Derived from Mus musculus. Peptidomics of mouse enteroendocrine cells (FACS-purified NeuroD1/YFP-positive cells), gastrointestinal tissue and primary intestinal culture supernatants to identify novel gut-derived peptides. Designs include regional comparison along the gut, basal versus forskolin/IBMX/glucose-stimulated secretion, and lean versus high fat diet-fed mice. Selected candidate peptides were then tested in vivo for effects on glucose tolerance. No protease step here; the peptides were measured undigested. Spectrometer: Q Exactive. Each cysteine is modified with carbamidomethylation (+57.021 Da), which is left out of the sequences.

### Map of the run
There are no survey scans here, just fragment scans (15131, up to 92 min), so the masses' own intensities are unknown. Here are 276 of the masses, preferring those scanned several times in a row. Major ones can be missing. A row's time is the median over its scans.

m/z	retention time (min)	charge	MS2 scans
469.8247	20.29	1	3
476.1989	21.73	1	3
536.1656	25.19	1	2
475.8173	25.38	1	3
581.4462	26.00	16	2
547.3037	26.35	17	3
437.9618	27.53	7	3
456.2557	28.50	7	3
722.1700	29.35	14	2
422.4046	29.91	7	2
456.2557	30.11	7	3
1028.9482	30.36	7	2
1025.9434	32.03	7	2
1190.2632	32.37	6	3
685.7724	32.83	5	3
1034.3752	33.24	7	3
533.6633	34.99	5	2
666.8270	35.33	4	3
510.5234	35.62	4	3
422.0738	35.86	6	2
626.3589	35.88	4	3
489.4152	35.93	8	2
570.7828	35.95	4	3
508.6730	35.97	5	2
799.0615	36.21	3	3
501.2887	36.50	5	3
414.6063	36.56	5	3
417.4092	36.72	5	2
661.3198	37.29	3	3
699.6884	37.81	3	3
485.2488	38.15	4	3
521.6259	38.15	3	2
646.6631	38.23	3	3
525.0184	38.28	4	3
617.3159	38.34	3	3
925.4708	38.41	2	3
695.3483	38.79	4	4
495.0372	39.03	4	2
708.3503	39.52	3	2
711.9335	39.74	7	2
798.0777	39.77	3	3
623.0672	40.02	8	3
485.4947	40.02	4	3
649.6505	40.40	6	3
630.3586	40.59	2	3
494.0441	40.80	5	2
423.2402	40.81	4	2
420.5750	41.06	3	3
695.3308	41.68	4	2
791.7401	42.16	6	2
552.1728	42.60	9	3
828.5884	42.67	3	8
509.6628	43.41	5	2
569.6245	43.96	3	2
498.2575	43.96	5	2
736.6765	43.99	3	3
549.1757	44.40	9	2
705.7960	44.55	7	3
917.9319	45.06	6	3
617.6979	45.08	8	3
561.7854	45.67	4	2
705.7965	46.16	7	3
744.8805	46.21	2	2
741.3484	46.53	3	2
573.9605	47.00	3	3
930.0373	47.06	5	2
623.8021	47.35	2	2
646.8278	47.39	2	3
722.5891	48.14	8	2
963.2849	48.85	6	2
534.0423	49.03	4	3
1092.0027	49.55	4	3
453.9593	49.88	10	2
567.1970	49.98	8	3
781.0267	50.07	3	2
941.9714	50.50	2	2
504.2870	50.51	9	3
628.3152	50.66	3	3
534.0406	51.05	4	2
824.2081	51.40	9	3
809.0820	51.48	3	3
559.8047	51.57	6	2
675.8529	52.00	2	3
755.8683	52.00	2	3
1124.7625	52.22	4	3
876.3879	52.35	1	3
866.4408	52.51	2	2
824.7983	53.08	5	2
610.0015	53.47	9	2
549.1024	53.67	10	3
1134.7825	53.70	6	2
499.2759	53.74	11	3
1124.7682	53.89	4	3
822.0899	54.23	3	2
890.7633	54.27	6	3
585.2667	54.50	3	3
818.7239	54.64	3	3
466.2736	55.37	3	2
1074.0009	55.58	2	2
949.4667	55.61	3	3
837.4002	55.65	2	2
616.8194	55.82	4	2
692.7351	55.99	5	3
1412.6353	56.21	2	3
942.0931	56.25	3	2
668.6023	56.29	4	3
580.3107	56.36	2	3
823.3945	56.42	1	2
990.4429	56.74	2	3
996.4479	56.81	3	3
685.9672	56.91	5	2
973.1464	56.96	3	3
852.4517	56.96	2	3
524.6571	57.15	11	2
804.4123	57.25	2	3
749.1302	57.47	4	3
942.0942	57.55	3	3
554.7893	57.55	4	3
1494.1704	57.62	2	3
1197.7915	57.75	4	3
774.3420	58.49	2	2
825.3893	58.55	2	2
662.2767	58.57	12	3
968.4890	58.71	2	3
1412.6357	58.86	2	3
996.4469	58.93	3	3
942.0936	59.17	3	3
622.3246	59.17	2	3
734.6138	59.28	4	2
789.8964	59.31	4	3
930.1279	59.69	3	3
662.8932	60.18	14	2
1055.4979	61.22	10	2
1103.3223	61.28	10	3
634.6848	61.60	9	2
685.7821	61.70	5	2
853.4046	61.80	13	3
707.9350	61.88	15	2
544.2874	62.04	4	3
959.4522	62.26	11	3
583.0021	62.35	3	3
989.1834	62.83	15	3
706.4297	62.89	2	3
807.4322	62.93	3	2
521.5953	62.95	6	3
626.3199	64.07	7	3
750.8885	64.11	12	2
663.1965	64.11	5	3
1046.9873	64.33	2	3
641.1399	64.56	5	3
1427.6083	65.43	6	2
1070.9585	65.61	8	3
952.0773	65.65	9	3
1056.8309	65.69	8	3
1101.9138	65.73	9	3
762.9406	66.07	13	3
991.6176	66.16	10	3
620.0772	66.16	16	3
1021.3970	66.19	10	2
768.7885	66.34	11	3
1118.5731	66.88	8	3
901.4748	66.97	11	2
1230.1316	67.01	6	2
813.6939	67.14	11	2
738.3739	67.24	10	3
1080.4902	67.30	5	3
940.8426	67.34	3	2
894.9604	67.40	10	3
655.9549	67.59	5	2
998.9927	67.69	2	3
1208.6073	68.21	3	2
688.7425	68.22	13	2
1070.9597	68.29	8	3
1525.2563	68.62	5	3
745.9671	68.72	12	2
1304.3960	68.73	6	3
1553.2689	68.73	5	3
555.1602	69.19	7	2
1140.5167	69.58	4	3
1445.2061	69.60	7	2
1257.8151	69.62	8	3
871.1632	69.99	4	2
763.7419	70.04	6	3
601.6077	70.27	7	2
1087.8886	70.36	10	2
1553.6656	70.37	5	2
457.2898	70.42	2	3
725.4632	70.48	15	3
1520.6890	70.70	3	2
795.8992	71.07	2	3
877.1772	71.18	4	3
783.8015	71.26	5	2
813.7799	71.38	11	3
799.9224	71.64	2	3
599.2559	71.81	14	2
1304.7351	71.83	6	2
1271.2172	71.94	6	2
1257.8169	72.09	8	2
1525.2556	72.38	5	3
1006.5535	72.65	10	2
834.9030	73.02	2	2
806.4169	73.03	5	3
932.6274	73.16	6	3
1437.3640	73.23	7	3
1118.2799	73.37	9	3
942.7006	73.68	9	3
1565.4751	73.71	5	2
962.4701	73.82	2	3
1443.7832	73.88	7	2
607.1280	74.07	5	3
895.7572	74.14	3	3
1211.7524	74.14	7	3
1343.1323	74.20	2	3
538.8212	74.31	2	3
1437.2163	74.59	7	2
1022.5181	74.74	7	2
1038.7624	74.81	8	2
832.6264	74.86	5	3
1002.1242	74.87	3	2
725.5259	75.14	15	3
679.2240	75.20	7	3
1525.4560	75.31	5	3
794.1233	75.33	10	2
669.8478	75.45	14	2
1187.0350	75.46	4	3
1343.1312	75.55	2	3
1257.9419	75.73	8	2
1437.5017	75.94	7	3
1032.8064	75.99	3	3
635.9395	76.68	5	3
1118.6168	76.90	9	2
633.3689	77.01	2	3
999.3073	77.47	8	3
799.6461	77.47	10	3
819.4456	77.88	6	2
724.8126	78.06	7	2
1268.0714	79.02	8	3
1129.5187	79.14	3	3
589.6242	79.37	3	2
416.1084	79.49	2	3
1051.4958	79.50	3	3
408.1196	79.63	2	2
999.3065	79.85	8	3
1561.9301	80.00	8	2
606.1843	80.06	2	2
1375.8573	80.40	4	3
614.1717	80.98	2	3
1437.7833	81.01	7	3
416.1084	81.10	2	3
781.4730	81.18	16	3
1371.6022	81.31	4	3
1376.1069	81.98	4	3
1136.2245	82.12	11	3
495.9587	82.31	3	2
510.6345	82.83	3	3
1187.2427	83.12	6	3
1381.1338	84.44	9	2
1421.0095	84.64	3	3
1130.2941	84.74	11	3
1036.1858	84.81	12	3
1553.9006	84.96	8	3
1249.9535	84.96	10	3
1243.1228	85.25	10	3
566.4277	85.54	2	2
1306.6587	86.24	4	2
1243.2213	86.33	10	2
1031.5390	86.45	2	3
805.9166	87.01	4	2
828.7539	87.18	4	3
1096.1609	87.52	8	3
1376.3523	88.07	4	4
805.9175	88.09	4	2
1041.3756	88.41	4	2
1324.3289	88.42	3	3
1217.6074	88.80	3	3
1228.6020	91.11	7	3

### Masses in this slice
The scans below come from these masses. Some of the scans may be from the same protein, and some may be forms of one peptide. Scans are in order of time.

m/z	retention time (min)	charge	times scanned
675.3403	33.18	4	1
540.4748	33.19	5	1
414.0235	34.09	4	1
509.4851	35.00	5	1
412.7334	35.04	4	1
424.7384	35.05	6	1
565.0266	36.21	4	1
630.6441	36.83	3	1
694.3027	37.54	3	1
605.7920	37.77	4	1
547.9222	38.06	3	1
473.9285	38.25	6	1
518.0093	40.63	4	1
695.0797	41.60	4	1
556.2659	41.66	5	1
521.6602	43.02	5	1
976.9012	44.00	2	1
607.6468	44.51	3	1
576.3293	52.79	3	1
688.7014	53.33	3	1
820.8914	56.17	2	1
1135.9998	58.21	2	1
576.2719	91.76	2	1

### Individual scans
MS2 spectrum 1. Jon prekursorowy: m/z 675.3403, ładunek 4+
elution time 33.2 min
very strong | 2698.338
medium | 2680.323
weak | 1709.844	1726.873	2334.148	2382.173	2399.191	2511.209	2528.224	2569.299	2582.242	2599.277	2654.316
Assignment: VAEGLATRREGMRANNPEQNRLSE [0.60]
Source protein: Staphylococcal nuclease domain-containing protein 1 (Snd1, Q78PY7), if the peptide is right
What each peak is: 1709.844 b16-NH3+, 1726.873 b16+, 2334.148 b21-NH3+, 2382.173 y21-NH3+, 2399.191 y21+, 2511.209 y22-NH3+, 2528.224 y22+, 2582.242 y23-NH3+, 2599.277 y23+, 2698.338 precursor+

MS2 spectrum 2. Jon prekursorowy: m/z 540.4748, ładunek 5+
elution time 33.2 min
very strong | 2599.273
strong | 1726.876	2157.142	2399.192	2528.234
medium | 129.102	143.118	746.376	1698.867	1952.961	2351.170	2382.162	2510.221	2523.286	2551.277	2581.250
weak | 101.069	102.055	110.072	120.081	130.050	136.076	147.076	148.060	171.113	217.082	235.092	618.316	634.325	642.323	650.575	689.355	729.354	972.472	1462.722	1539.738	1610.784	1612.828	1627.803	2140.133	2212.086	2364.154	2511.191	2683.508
Assignment: VAEGLATRREGMRANNPEQNRLSE [0.90]
Source protein: Staphylococcal nuclease domain-containing protein 1 (Snd1, Q78PY7)
What each peak is: 101.069 imm(Q), 102.055 imm(E), 130.050 y1-H2O+, 143.118 a2+, 148.060 y1+, 171.113 b2+, 217.082 y2-H2O+, 235.092 y2+, 618.316 y5+, 729.354 y6-NH3+, 746.376 y6+, 972.472 y8+, 1612.828 b15+, 1726.876 b16+, 1952.961 b18+, 2351.170 b21+, 2382.162 y21-NH3+, 2399.192 y21+, 2510.221 y22-H2O+, 2511.191 y22-NH3+, 2523.286 a23+, 2528.234 y22+, 2551.277 b23+, 2581.250 y23-H2O+, 2599.273 y23+

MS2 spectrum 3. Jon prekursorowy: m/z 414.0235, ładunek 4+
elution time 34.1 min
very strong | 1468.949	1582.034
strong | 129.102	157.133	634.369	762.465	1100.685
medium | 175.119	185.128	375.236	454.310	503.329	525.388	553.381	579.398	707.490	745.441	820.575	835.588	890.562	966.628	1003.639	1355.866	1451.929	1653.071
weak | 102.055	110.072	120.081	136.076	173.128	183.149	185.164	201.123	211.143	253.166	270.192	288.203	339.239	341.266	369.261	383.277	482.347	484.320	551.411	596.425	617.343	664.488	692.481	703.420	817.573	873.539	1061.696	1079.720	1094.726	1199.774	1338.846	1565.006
Assignment: ALIRVPLKKMKSIR [0.99]
Source protein: Gastricsin (Pgc, Q9D7R7)
What each peak is: 157.133 a2+, 173.128 int(SI-CO), 175.119 y1+, 183.149 int(PL-CO), 185.128 b2+, 201.123 int(SI), 211.143 int(PL), 270.192 y2-H2O+, 288.203 y2+, 339.239 int(PLK), 369.261 int(IRV), 375.236 y3+, 383.277 int(LIR), 454.310 b4+, 482.347 int(LIRV), 503.329 y4+, 525.388 a5+, 553.381 b5+, 617.343 y5-NH3+, 634.369 y5+, 745.441 y6-NH3+, 762.465 y6+, 873.539 y7-NH3+, 890.562 y7+, 1003.639 y8+, 1199.774 y10+, 1338.846 y11-NH3+, 1355.866 y11+, 1451.929 y12-NH3+, 1468.949 y12+, 1565.006 y13-NH3+, 1582.034 y13+, 1653.071 precursor+

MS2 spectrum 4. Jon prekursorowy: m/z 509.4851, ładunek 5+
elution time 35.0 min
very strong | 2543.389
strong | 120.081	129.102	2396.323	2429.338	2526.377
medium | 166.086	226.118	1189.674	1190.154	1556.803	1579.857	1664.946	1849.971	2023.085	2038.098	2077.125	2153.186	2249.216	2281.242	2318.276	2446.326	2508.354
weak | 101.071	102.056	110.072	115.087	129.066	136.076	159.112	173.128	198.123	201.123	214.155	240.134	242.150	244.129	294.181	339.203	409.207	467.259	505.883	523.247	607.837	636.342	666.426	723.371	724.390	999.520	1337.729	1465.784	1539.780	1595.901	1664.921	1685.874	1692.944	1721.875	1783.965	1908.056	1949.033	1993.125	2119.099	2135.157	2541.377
Assignment: PQIQKVKSQEREQIKSLNDKF [0.99]
Source protein: Keratin, type II cytoskeletal 1 (Krt1, P04104) (or a close relative)
What each peak is: 101.071 imm(Q), 102.056 imm(E), 120.081 imm(F), 166.086 y1+, 198.123 a2+, 226.118 b2+, 294.181 y2+, 339.203 b3+, 409.207 y3+, 467.259 b4+, 505.883 precursor-H2O^5, 523.247 y4+, 636.342 y5+, 723.371 y6+, 1189.674 b20++, 1579.857 b13+, 1664.946 a14+, 1692.944 b14+, 1721.875 y14+, 1849.971 y15+, 1908.056 b16+, 1949.033 y16+, 2077.125 y17+, 2135.157 b18+, 2318.276 y19+, 2429.338 y20-NH3+, 2446.326 y20+, 2543.389 precursor+

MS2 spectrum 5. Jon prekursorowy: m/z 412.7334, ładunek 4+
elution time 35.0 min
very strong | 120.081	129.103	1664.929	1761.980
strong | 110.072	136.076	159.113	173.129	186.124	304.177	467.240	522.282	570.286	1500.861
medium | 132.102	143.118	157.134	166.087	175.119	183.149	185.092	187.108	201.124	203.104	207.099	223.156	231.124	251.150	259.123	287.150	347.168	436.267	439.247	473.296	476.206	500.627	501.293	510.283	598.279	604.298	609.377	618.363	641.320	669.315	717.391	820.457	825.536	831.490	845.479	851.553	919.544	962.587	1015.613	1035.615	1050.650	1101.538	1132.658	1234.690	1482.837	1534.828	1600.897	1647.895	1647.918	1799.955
Assignment: FRYMAQGKHIGKVL [0.99]
Source protein: Fatty acid synthase (Fasn, P19096)
What each peak is: 110.072 imm(H), 120.081 imm(F), 132.102 y1+, 136.076 imm(Y), 287.150 b2-NH3+, 304.177 b2+, 436.267 int(GKHI), 439.247 a3+, 467.240 b3+, 570.286 a4+, 598.279 b4+, 641.320 a5+, 669.315 b5+, 851.553 y8+, 962.587 y9-NH3+, 1050.650 y10+, 1101.538 b9-H2O+, 1500.861 y13+, 1647.918 precursor+

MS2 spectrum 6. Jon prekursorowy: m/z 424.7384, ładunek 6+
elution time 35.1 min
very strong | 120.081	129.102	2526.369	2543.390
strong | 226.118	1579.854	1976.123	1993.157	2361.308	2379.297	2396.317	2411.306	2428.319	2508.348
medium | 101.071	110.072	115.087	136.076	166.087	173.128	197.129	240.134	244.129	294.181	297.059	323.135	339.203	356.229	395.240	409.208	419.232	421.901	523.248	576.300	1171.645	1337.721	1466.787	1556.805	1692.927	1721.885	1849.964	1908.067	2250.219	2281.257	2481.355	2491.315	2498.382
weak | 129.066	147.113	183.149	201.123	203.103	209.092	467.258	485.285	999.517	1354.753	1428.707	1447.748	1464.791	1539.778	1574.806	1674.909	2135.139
Same neutral mass as scan 4, at another charge and at about the same time. The peaks in common include scan 4's b14+, b16+, y1+, y2+, y3+, y4+, y14+ and y15+.
Assignment: PQIQKVKSQEREQIKSLNDKF [0.99]
Source protein: Keratin, type II cytoskeletal 1 (Krt1, P04104) (or a close relative)
What each peak is: 101.071 imm(Q), 120.081 imm(F), 166.087 y1+, 209.092 b2-NH3+, 226.118 b2+, 294.181 y2+, 339.203 b3+, 356.229 int(QKV), 409.208 y3+, 421.901 precursor-NH3^6, 467.258 b4+, 523.248 y4+, 1579.854 b13+, 1692.927 b14+, 1721.885 y14+, 1849.964 y15+, 1908.067 b16+, 2250.219 b19+, 2428.319 y20-H2O+, 2543.390 precursor+

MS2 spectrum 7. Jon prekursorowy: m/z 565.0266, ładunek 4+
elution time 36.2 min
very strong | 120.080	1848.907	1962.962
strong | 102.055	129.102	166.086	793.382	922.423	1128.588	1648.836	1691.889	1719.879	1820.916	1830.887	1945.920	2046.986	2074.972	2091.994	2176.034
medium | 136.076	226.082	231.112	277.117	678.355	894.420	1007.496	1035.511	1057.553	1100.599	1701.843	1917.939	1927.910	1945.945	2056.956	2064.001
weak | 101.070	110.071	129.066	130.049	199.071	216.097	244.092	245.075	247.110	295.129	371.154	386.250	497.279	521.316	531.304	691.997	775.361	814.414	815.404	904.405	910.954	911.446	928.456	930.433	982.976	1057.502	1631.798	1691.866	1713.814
Assignment: RTKYEDEINKRTNAENEF [0.99]
Source protein: Keratin, type II cytoskeletal 1 (Krt1, P04104) (or a close relative)
What each peak is: 102.055 imm(E), 120.080 imm(F), 136.076 imm(Y), 166.086 y1+, 216.097 int(TN), 226.082 int(EN-H2O), 244.092 int(EN), 245.075 int(ED), 277.117 y2-H2O+, 295.129 y2+, 386.250 b3+, 531.304 b4-H2O+, 678.355 b5+, 793.382 b6+, 904.405 b7-H2O+, 922.423 b7+, 1035.511 b8+, 1631.798 b13-NH3+, 1648.836 b13+, 1691.889 a14+, 1719.879 b14+, 1820.916 a15+, 1830.887 b15-H2O+, 1848.907 b15+, 1945.945 b16-NH3+, 1962.962 b16+, 2064.001 a17+, 2074.972 b17-NH3+, 2091.994 b17+

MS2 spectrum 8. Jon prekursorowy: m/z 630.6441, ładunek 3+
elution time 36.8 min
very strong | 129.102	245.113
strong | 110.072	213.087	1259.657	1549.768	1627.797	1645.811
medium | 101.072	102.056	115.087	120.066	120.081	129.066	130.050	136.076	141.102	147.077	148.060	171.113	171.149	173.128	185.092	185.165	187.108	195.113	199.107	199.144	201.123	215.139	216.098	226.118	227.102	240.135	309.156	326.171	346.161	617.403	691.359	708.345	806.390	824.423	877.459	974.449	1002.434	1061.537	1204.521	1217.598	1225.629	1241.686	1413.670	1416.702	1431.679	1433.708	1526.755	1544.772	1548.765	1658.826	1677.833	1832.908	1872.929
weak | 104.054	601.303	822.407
Assignment: PDLSSHNNHMAKVLTPE [0.98]
Source protein: Creatine kinase B-type (Ckb, Q04447)
What each peak is: 102.056 imm(E), 104.054 imm(M), 110.072 imm(H), 130.050 y1-H2O+, 148.060 y1+, 171.113 int(TP-CO), 173.128 int(LS-CO), 185.092 a2+, 199.107 int(TP), 201.123 int(LS), 213.087 b2+, 215.139 int(LT), 227.102 y2-H2O+, 245.113 y2+, 326.171 b3+, 346.161 y3+, 974.449 a9+, 1002.434 b9+, 1204.521 b11+, 1413.670 b13-H2O+, 1431.679 b13+, 1526.755 b14-H2O+, 1544.772 b14+, 1627.797 b15-H2O+, 1645.811 b15+, 1677.833 y15+

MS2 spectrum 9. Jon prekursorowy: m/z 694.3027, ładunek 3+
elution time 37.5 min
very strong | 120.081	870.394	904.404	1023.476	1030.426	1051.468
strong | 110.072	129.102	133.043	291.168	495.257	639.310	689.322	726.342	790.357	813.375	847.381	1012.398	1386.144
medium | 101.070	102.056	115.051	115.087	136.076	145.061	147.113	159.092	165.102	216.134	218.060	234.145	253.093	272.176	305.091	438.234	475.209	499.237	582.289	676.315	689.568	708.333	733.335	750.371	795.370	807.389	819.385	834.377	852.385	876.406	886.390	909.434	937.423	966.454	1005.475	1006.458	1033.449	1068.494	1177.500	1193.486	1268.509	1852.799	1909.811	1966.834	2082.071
Assignment: GGGGGGRFSGGGFCGSSGSGFGSK [0.99]
Source protein: Keratin, type II cytoskeletal 1 (Krt1, P04104) (or a close relative)
What each peak is: 115.051 b2+, 120.081 imm(F), 129.102 y1-H2O+, 133.043 imm(C(cam)), 145.061 int(SG), 147.113 y1+, 216.134 y2-H2O+, 218.060 int(CG), 234.145 y2+, 291.168 y3+, 305.091 int(CGS), 438.234 y4+, 495.257 y5+, 499.237 b7+, 582.289 y6+, 639.310 y7+, 708.333 y8-H2O+, 726.342 y8+, 733.335 b9+, 790.357 b10+, 795.370 y9-H2O+, 813.375 y9+, 819.385 a11+, 847.381 b11+, 852.385 y10-H2O+, 870.394 y10+, 876.406 a12+, 886.390 b12-H2O+, 904.404 b12+, 1023.476 a13+, 1030.426 y11+, 1033.449 b13-H2O+, 1051.468 b13+, 1177.500 y12+, 1193.486 b14-H2O+, 1268.509 b15+, 1852.799 y20+, 1909.811 y21+, 1966.834 y22+

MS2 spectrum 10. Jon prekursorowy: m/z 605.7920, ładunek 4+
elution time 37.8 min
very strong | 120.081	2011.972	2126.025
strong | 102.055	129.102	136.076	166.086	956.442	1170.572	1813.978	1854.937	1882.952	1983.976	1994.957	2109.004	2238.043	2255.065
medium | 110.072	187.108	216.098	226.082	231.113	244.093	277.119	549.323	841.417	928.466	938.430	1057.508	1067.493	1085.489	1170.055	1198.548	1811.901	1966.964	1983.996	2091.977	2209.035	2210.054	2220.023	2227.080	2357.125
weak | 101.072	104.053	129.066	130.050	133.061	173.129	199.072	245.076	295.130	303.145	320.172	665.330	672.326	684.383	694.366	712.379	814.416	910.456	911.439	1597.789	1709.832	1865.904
Against scan 7, this peptide measures about 163.06 Da heavier. The peaks in common include that scan's y1+ and y2+. Moved by the same mass: that scan's b5+ to 841.417 (b6+ here), b6+ to 956.442 (b7+ here), b7+ to 1085.489 (b8+ here), b13+ to 1811.901 (b14+ here), b14+ to 1882.952 (b15+ here).
Assignment: YRTKYEDEINKRTNAENEF [0.99]
Source protein: Keratin, type II cytoskeletal 1 (Krt1, P04104) (or a close relative)
What each peak is: 102.055 imm(E), 120.081 imm(F), 136.076 imm(Y), 166.086 y1+, 216.098 int(TN), 226.082 int(EN-H2O), 244.093 int(EN), 245.076 int(ED), 277.119 y2-H2O+, 295.130 y2+, 303.145 b2-NH3+, 320.172 b2+, 684.383 a5+, 694.366 b5-H2O+, 712.379 b5+, 841.417 b6+, 938.430 b7-H2O+, 956.442 b7+, 1085.489 b8+, 1811.901 b14+, 1854.937 a15+, 1865.904 b15-NH3+, 1882.952 b15+, 1983.996 a16+, 1994.957 b16-NH3+, 2011.972 b16+, 2109.004 b17-NH3+, 2126.025 b17+, 2227.080 a18+, 2238.043 b18-NH3+, 2255.065 b18+

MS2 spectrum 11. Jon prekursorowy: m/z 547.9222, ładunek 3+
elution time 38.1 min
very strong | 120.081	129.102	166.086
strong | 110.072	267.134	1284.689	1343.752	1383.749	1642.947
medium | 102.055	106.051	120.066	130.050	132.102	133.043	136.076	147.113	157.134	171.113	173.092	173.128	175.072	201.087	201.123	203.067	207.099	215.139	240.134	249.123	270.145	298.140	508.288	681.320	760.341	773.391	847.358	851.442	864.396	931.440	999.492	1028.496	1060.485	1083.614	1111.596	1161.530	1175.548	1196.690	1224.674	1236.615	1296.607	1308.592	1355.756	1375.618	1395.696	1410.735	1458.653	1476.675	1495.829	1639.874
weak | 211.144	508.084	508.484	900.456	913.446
Assignment: DSICQRSKAEAETF [0.90]
Source protein: Keratin, type II cytoskeletal 1 (Krt1, P04104) (or a close relative)
What each peak is: 102.055 imm(E), 120.081 imm(F), 133.043 imm(C(cam)), 166.086 y1+, 175.072 a2+, 203.067 b2+, 249.123 y2-H2O+, 267.134 y2+, 298.140 b3-H2O+, 760.341 b6+, 1028.496 b9-H2O+, 1175.548 b10+, 1308.592 y11-H2O+, 1375.618 b12+, 1458.653 b13-H2O+, 1476.675 b13+

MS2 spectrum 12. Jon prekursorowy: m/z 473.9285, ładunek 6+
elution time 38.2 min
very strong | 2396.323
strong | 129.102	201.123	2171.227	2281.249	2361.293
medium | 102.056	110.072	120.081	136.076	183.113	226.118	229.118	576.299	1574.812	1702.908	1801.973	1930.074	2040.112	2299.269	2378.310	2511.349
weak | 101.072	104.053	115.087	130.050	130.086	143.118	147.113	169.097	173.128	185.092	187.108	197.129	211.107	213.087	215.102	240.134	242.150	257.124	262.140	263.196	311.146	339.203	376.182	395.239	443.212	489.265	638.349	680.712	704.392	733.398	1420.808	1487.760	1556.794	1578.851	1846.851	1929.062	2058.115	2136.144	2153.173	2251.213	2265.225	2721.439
Assignment: VEVDPQIQKVKSQEREQIKSLNDK [0.99]
Source protein: Keratin, type II cytoskeletal 1 (Krt1, P04104) (or a close relative)
What each peak is: 101.072 imm(Q), 102.056 imm(E), 129.102 y1-H2O+, 130.086 y1-NH3+, 147.113 y1+, 185.092 int(DP-CO), 187.108 int(VD-CO), 201.123 a2+, 211.107 b2-H2O+, 213.087 int(DP), 215.102 int(VD), 226.118 int(PQ), 229.118 b2+, 242.150 int(QI), 262.140 y2+, 339.203 int(PQI), 376.182 y3+, 443.212 b4+, 489.265 y4+, 576.299 y5+, 704.392 y6+, 1556.794 y13-H2O+, 1574.812 y13+, 1702.908 y14+, 1801.973 y15+, 1930.074 y16+, 2040.112 y17-H2O+, 2058.115 y17+, 2171.227 y18+, 2281.249 y19-H2O+, 2299.269 y19+, 2378.310 y20-H2O+, 2396.323 y20+, 2511.349 y21+, 2721.439 y23-H2O+

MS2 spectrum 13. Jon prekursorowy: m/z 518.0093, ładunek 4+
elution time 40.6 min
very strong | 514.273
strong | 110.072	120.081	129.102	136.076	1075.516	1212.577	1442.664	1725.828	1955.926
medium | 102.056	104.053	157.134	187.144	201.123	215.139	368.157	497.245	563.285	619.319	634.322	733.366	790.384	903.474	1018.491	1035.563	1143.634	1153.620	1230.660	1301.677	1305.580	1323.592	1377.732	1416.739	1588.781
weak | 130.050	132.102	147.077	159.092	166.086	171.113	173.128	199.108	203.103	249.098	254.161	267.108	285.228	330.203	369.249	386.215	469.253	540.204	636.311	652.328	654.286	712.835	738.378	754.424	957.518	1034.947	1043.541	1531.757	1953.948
Assignment: ITEHGDLGNSRFLDPRNQ [0.98]
Source protein: F-actin-capping protein subunit alpha-1 (Capza1, P47753)
What each peak is: 102.056 imm(E), 110.072 imm(H), 120.081 imm(F), 130.050 y1-NH3+, 147.077 y1+, 187.144 a2+, 215.139 b2+, 368.157 int(TEH), 497.245 y4-NH3+, 514.273 y4+, 652.328 y11++, 1416.739 y12+, 1531.757 y13+, 1588.781 y14+, 1725.828 y15+, 1955.926 y17+

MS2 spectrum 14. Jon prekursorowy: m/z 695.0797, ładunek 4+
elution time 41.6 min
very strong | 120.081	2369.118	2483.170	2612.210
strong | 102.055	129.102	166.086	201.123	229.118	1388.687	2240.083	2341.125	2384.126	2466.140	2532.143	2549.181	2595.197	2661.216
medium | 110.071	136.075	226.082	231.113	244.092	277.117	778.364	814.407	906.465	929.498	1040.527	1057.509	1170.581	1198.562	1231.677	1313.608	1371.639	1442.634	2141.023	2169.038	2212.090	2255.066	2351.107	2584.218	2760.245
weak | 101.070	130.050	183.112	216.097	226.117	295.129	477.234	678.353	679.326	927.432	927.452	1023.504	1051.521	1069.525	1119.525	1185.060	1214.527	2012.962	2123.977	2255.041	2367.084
Compared with scan 10, the neutral mass is about 357.15 Da heavier. The peaks in common include that scan's y1+ and y2+. Shifted by that mass: scan 10's b5+ to 1069.525 (b8+ here), b6+ to 1198.562 (b9+ here), b7+ to 1313.608 (b10+ here), b8+ to 1442.634 (b11+ here), b14+ to 2169.038 (b17+ here).
Assignment: VEEYRTKYEDEINKRTNAENEF [0.99]
Source protein: Keratin, type II cytoskeletal 1 (Krt1, P04104) (or a close relative)
What each peak is: 102.055 imm(E), 120.081 imm(F), 136.075 imm(Y), 166.086 y1+, 201.123 a2+, 216.097 int(TN), 226.082 int(EN-H2O), 229.118 b2+, 244.092 int(EN), 277.117 y2-H2O+, 295.129 y2+, 778.364 b6+, 906.465 b7+, 1051.521 b8-H2O+, 1069.525 b8+, 1170.581 a9+, 1185.060 b19++, 1198.562 b9+, 1313.608 b10+, 1442.634 b11+, 2169.038 b17+, 2212.090 a18+, 2240.083 b18+, 2341.125 a19+, 2351.107 b19-H2O+, 2369.118 b19+, 2466.140 b20-NH3+, 2483.170 b20+, 2532.143 y20-NH3+, 2549.181 y20+, 2584.218 a21+, 2595.197 b21-NH3+, 2612.210 b21+, 2661.216 y21-NH3+

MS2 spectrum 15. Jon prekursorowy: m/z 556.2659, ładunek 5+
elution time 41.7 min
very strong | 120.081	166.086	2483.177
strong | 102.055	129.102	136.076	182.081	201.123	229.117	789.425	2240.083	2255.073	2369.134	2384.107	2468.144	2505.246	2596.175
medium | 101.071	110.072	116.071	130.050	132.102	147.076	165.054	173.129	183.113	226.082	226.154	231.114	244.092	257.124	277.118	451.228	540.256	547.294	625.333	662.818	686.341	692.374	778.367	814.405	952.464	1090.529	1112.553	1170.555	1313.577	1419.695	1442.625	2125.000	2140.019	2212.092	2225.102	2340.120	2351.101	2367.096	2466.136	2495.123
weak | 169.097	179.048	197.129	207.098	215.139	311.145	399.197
Same neutral mass as scan 14, at another charge and at about the same time. The peaks in common include that scan's b2+, b6+, b11+, b18+, b19+, b20+ and y1+.
Assignment: VEEYRTKYEDEINKRTNAENEF [0.90]
Source protein: Keratin, type II cytoskeletal 1 (Krt1, P04104) (or a close relative)
What each peak is: 102.055 imm(E), 120.081 imm(F), 136.076 imm(Y), 166.086 y1+, 201.123 a2+, 226.082 int(EN-H2O), 229.117 b2+, 244.092 int(EN), 277.118 y2-H2O+, 778.367 b6+, 1090.529 y9-H2O+, 1313.577 b10+, 1442.625 b11+, 2212.092 a18+, 2240.083 b18+, 2351.101 b19-H2O+, 2369.134 b19+, 2466.136 b20-NH3+, 2483.177 b20+

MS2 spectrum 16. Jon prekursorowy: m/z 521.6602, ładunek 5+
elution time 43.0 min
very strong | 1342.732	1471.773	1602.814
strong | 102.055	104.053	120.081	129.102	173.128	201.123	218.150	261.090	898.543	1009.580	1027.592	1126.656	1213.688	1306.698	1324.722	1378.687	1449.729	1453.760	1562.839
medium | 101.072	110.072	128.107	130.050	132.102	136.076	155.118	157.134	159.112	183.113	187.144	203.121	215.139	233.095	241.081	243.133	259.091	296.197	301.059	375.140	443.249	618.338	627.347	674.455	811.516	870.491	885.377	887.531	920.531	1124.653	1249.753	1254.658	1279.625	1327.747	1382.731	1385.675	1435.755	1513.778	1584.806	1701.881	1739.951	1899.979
Assignment: VTIEEDDTVMEESVESHSKKIKA [0.99]
Source protein: N-acetylneuraminate-9-phosphate synthase (Nans, Q99J77)
What each peak is: 102.055 imm(E), 104.053 imm(M), 110.072 imm(H), 173.128 a2+, 183.113 b2-H2O+, 187.144 int(TI-CO), 201.123 b2+, 215.139 int(TI), 218.150 y2+, 233.095 int(ME-CO), 241.081 int(EE-H2O), 243.133 int(IE), 259.091 int(EE), 261.090 int(ME), 296.197 b3-H2O+, 443.249 b4+, 674.455 y6+, 811.516 y7+, 885.377 b8-H2O+, 898.543 y8+, 1009.580 y9-H2O+, 1027.592 y9+, 1126.656 y10+, 1213.688 y11+, 1324.722 y12-H2O+, 1342.732 y12+, 1453.760 y13-H2O+, 1471.773 y13+, 1584.806 y14-H2O+, 1602.814 y14+, 1701.881 y15+

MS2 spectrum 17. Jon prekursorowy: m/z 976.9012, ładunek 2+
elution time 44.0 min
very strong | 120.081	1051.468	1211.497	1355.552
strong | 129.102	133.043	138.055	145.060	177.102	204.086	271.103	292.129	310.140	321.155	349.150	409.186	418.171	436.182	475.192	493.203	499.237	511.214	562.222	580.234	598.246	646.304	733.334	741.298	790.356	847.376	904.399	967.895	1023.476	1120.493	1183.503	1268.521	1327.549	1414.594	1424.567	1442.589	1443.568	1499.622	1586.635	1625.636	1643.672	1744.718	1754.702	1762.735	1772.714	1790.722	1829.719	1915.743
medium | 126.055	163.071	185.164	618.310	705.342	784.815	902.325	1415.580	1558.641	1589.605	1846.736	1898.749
Compared with scan 9, the neutral mass is about 128.10 Da lighter. Shared peaks include that scan's b7+, b9+, b10+, b11+, b12+, b13+ and b15+. Shifted by that mass: that scan's y3+ to 163.071 (y2+ here), y4+ to 310.140 (y3+ here), y7+ to 511.214 (y6+ here), y8+ to 598.246 (y7+ here), y11+ to 902.325 (y10+ here).
Assignment: GGGGGGRFSGGGFCGSSGSGFGS [0.99]
Source protein: Keratin, type II cytoskeletal 1 (Krt1, P04104) (or a close relative)
What each peak is: 120.081 imm(F), 133.043 imm(C(cam)), 145.060 y2-H2O+, 163.071 y2+, 292.129 y3-H2O+, 310.140 y3+, 349.150 y4-H2O+, 436.182 y5-H2O+, 493.203 y6-H2O+, 499.237 b7+, 511.214 y6+, 580.234 y7-H2O+, 598.246 y7+, 618.310 a8+, 646.304 b8+, 705.342 a9+, 733.334 b9+, 741.298 b18-H2O++, 784.815 b19-H2O++, 790.356 b10+, 847.376 b11+, 902.325 y10+, 904.399 b12+, 967.895 precursor-H2O++, 1023.476 a13+, 1051.468 b13+, 1183.503 a14+, 1211.497 b14+, 1268.521 b15+, 1327.549 a16+, 1355.552 b16+, 1414.594 a17+, 1424.567 b17-H2O+, 1442.589 b17+, 1499.622 b18+, 1558.641 a19+, 1586.635 b19+, 1625.636 b20-H2O+, 1643.672 b20+, 1762.735 a21+, 1772.714 b21-H2O+, 1790.722 b21+, 1829.719 b22-H2O+

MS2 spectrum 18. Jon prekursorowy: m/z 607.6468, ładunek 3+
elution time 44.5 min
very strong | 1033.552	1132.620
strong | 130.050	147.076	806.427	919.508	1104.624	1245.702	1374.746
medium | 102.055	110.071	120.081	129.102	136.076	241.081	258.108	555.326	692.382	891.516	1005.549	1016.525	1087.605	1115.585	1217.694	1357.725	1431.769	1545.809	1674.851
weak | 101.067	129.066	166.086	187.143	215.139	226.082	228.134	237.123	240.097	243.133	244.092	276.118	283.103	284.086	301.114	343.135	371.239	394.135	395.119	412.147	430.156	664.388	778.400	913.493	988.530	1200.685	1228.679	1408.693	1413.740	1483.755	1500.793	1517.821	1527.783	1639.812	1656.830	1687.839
Assignment: VRLGEHNINVLEGNEQ [0.99]
Source protein: Anionic trypsin-2 (Prss2, P07146) (or a close relative)
What each peak is: 102.055 imm(E), 110.071 imm(H), 120.081 b2-NH3++, 129.066 y1-H2O+, 130.050 y1-NH3+, 147.076 y1+, 215.139 int(LE-CO), 226.082 int(NE-H2O), 228.134 int(NI), 243.133 int(LE), 244.092 int(NE), 258.108 y2-H2O+, 276.118 y2+, 283.103 int(EGN-H2O), 301.114 int(EGN), 430.156 y4-NH3+, 555.326 b5+, 664.388 a6+, 692.382 b6+, 806.427 b7+, 891.516 a8+, 919.508 b8+, 1016.525 b9-NH3+, 1033.552 b9+, 1104.624 a10+, 1115.585 b10-NH3+, 1132.620 b10+, 1228.679 b11-NH3+, 1245.702 b11+, 1357.725 b12-NH3+, 1374.746 b12+, 1431.769 b13+, 1517.821 a14+, 1545.809 b14+, 1656.830 b15-H2O+, 1674.851 b15+

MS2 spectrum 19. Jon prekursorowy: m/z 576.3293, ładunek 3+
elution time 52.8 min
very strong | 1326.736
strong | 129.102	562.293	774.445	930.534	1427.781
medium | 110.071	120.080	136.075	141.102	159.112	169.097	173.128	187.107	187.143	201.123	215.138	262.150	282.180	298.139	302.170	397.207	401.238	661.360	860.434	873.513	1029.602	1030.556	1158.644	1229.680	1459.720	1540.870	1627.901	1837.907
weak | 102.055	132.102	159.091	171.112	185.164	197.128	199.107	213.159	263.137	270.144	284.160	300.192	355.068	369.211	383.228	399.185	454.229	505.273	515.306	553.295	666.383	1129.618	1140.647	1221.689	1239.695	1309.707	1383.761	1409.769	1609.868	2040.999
Assignment: VSITPAEVGVLVGKDRS [0.99]
Source protein: Profilin-1 (Pfn1, P62962)
What each peak is: 102.055 imm(E), 159.112 a2+, 169.097 b2-H2O+, 171.112 int(TP-CO), 173.128 int(SI-CO), 185.164 int(VL-CO), 187.107 b2+, 187.143 int(IT-CO), 197.128 int(IT-H2O), 199.107 int(TP), 201.123 int(SI), 213.159 int(VL), 215.138 int(IT), 262.150 y2+, 270.144 int(TPA), 282.180 b3-H2O+, 284.160 int(SIT-H2O), 298.139 int(PAE), 300.192 b3+, 302.170 int(SIT), 383.228 b4-H2O+, 397.207 int(PAEV), 399.185 int(TPAE), 401.238 b4+, 454.229 int(PAEVG), 505.273 y4+, 515.306 y10++, 553.295 int(PAEVGV), 562.293 y5+, 661.360 y6+, 774.445 y7+, 873.513 y8+, 930.534 y9+, 1029.602 y10+, 1158.644 y11+, 1229.680 y12+, 1309.707 y13-NH3+, 1326.736 y13+, 1409.769 y14-H2O+, 1427.781 y14+, 1540.870 y15+, 1627.901 y16+

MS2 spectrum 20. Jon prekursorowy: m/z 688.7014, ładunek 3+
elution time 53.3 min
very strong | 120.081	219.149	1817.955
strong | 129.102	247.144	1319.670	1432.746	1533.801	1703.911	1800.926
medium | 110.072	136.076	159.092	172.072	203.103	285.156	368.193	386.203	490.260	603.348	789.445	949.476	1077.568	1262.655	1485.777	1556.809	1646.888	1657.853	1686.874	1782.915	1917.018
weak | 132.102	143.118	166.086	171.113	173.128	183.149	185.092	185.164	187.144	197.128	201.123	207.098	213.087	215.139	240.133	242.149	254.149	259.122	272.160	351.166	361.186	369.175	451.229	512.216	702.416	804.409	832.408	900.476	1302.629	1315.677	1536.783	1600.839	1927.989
Assignment: FVNGLTLGGQKCSVIRDSL [0.99]
Source protein: Profilin-1 (Pfn1, P62962)
What each peak is: 120.081 imm(F), 132.102 y1+, 143.118 int(GL-CO), 171.113 int(GL), 172.072 int(NG), 187.144 int(LT-CO), 197.128 int(LT-H2O), 201.123 y2-H2O+, 215.139 int(LT), 219.149 a2+, 247.144 b2+, 254.149 int(GLT-H2O), 272.160 int(GLT), 285.156 int(NGL), 361.186 b3+, 386.203 int(NGLT), 490.260 y4+, 603.348 y5+, 702.416 y6+, 789.445 y7+, 900.476 y17-H2O++, 949.476 y8+, 1077.568 y9+, 1262.655 y11+, 1319.670 y12+, 1432.746 y13+, 1533.801 y14+, 1556.809 b15-H2O+, 1646.888 y15+, 1686.874 y16-NH3+, 1703.911 y16+, 1800.926 y17-NH3+, 1817.955 y17+, 1917.018 y18+

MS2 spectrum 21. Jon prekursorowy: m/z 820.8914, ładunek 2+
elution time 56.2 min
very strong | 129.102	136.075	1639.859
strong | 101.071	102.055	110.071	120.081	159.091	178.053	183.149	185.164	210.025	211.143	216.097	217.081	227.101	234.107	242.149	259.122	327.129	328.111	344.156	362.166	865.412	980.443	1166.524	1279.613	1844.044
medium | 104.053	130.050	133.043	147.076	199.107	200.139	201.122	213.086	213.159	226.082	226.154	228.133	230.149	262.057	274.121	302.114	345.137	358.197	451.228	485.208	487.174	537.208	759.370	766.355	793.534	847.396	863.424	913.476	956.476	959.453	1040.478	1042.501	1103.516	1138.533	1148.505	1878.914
Assignment: TKVCNYVDWIQNT [0.99]
Source protein: Anionic trypsin-2 (Prss2, P07146) (or a close relative)
What each peak is: 101.071 imm(Q), 102.055 y1-H2O+, 133.043 imm(C(cam)), 136.075 imm(Y), 159.091 imm(W), 216.097 y2-H2O+, 217.081 y2-NH3+, 230.149 b2+, 234.107 y2+, 344.156 y3-H2O+, 345.137 y3-NH3+, 362.166 y3+, 537.208 int(VCNY), 766.355 b6+, 865.412 b7+, 980.443 b8+, 1138.533 a9+, 1148.505 b9-H2O+, 1166.524 b9+, 1279.613 b10+

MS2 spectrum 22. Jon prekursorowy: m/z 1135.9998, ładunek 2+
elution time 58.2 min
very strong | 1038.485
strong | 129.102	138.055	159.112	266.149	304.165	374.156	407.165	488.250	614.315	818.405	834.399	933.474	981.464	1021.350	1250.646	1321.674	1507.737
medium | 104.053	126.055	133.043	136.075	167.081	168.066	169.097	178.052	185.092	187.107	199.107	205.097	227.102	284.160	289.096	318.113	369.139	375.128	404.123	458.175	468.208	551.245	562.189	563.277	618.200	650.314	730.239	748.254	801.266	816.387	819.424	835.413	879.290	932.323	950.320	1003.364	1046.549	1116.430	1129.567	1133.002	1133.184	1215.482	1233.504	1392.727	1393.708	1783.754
Assignment: MADGTCQDAAIVGYKDSPSVW [0.90]
Source protein: Profilin-1 (Pfn1, P62962)
What each peak is: 104.053 imm(M), 133.043 imm(C(cam)), 136.075 imm(Y), 159.112 int(SV-CO), 167.081 int(SP-H2O), 169.097 int(SV-H2O), 185.092 int(SP), 187.107 int(SV), 205.097 y1+, 266.149 int(PSV-H2O), 284.160 int(PSV), 289.096 int(CQ), 304.165 y2+, 318.113 b3+, 375.128 b4+, 404.123 int(CQD), 458.175 b5-H2O+, 488.250 y4+, 618.200 b6-H2O+, 818.405 y7+, 879.290 b8+, 932.323 b9-H2O+, 950.320 b9+, 981.464 y8+, 1003.364 b10-H2O+, 1038.485 y9+, 1116.430 b11-H2O+, 1233.504 b12+, 1250.646 y11+, 1321.674 y12+, 1392.727 y13+, 1507.737 y14+, 1783.754 b17+

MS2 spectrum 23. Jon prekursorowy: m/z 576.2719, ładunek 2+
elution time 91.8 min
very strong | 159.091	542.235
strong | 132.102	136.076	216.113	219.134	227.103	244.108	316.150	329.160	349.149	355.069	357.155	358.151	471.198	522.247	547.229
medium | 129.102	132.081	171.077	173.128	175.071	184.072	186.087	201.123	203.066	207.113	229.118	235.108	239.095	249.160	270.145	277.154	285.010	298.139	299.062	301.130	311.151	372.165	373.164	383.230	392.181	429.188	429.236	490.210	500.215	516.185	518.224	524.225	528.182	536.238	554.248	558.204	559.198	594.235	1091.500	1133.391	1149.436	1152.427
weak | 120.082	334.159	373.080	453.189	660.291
Assignment: (+42.01)-AGWNAYIDSL [0.99]
Source protein: Profilin-1 (Pfn1, P62962)
What each peak is: 132.102 y1+, 136.076 imm(Y), 159.091 imm(W), 171.077 b2+, 175.071 int(DS-CO), 186.087 int(NA), 201.123 y2-H2O+, 203.066 int(DS), 207.113 int(AY-CO), 216.113 int(GW-CO), 219.134 y2+, 229.118 int(ID), 235.108 int(AY), 244.108 int(GW), 249.160 int(YI-CO), 277.154 int(YI), 301.130 int(WN), 316.150 y3-H2O+, 329.160 a3+, 334.159 y3+, 349.149 int(NAY), 357.155 b3+, 358.151 int(GWN), 372.165 int(WNA), 392.181 int(YID), 429.188 int(GWNA), 429.236 y4-H2O+, 453.189 b4-H2O+, 471.198 b4+, 524.225 b5-H2O+, 542.235 b5+

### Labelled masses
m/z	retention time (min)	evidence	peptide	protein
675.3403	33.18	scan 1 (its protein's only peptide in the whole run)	VAEGLATRREGMRANNPEQNRLSE (uncertain)	Snd1, if the peptide is right (rests on one peptide)
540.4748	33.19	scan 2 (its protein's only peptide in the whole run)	VAEGLATRREGMRANNPEQNRLSE	Snd1 (rests on one peptide)
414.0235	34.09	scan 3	ALIRVPLKKMKSIR	Pgc
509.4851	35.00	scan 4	PQIQKVKSQEREQIKSLNDKF	Krt1 (or a close relative)
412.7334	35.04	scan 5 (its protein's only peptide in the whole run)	FRYMAQGKHIGKVL	Fasn (rests on one peptide)
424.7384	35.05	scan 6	PQIQKVKSQEREQIKSLNDKF	Krt1 (or a close relative)
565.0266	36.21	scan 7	RTKYEDEINKRTNAENEF	Krt1 (or a close relative)
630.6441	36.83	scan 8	PDLSSHNNHMAKVLTPE	Ckb
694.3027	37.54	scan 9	GGGGGGRFSGGGFCGSSGSGFGSK	Krt1 (or a close relative)
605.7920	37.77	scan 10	YRTKYEDEINKRTNAENEF	Krt1 (or a close relative)
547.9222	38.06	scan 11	DSICQRSKAEAETF	Krt1 (or a close relative)
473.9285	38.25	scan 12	VEVDPQIQKVKSQEREQIKSLNDK	Krt1 (or a close relative)
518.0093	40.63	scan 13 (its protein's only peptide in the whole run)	ITEHGDLGNSRFLDPRNQ	Capza1 (rests on one peptide)
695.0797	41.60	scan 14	VEEYRTKYEDEINKRTNAENEF	Krt1 (or a close relative)
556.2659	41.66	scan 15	VEEYRTKYEDEINKRTNAENEF	Krt1 (or a close relative)
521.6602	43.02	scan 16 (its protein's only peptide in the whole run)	VTIEEDDTVMEESVESHSKKIKA	Nans (rests on one peptide)
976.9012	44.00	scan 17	GGGGGGRFSGGGFCGSSGSGFGS	Krt1 (or a close relative)
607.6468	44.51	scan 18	VRLGEHNINVLEGNEQ	Prss2 (or a close relative)
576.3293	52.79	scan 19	VSITPAEVGVLVGKDRS	Pfn1
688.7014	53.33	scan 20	FVNGLTLGGQKCSVIRDSL	Pfn1
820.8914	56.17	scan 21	TKVCNYVDWIQNT	Prss2 (or a close relative)
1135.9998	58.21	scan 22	MADGTCQDAAIVGYKDSPSVW	Pfn1
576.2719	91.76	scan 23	(+42.01)-AGWNAYIDSL	Pfn1

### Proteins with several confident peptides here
- Scans 4, 6, 7, 9, 10, 11, 12, 14, 15 and 17: 8 peptides of Keratin, type II cytoskeletal 1 (Krt1, P04104). These scans cover residues 43-66, 175-199, 271-292 and 367-380 of its 637 residues.
- Scans 18 and 21: 2 peptides of Anionic trypsin-2 (Prss2, P07146). These scans cover residues 71-86 and 230-242 of its 246 residues. Each could also come from a close relative.
- Scans 19, 20, 22 and 23: 4 peptides of Profilin-1 (Pfn1, P62962). These scans cover residues 2-32, 41-57 and 60-78 of its 140 residues.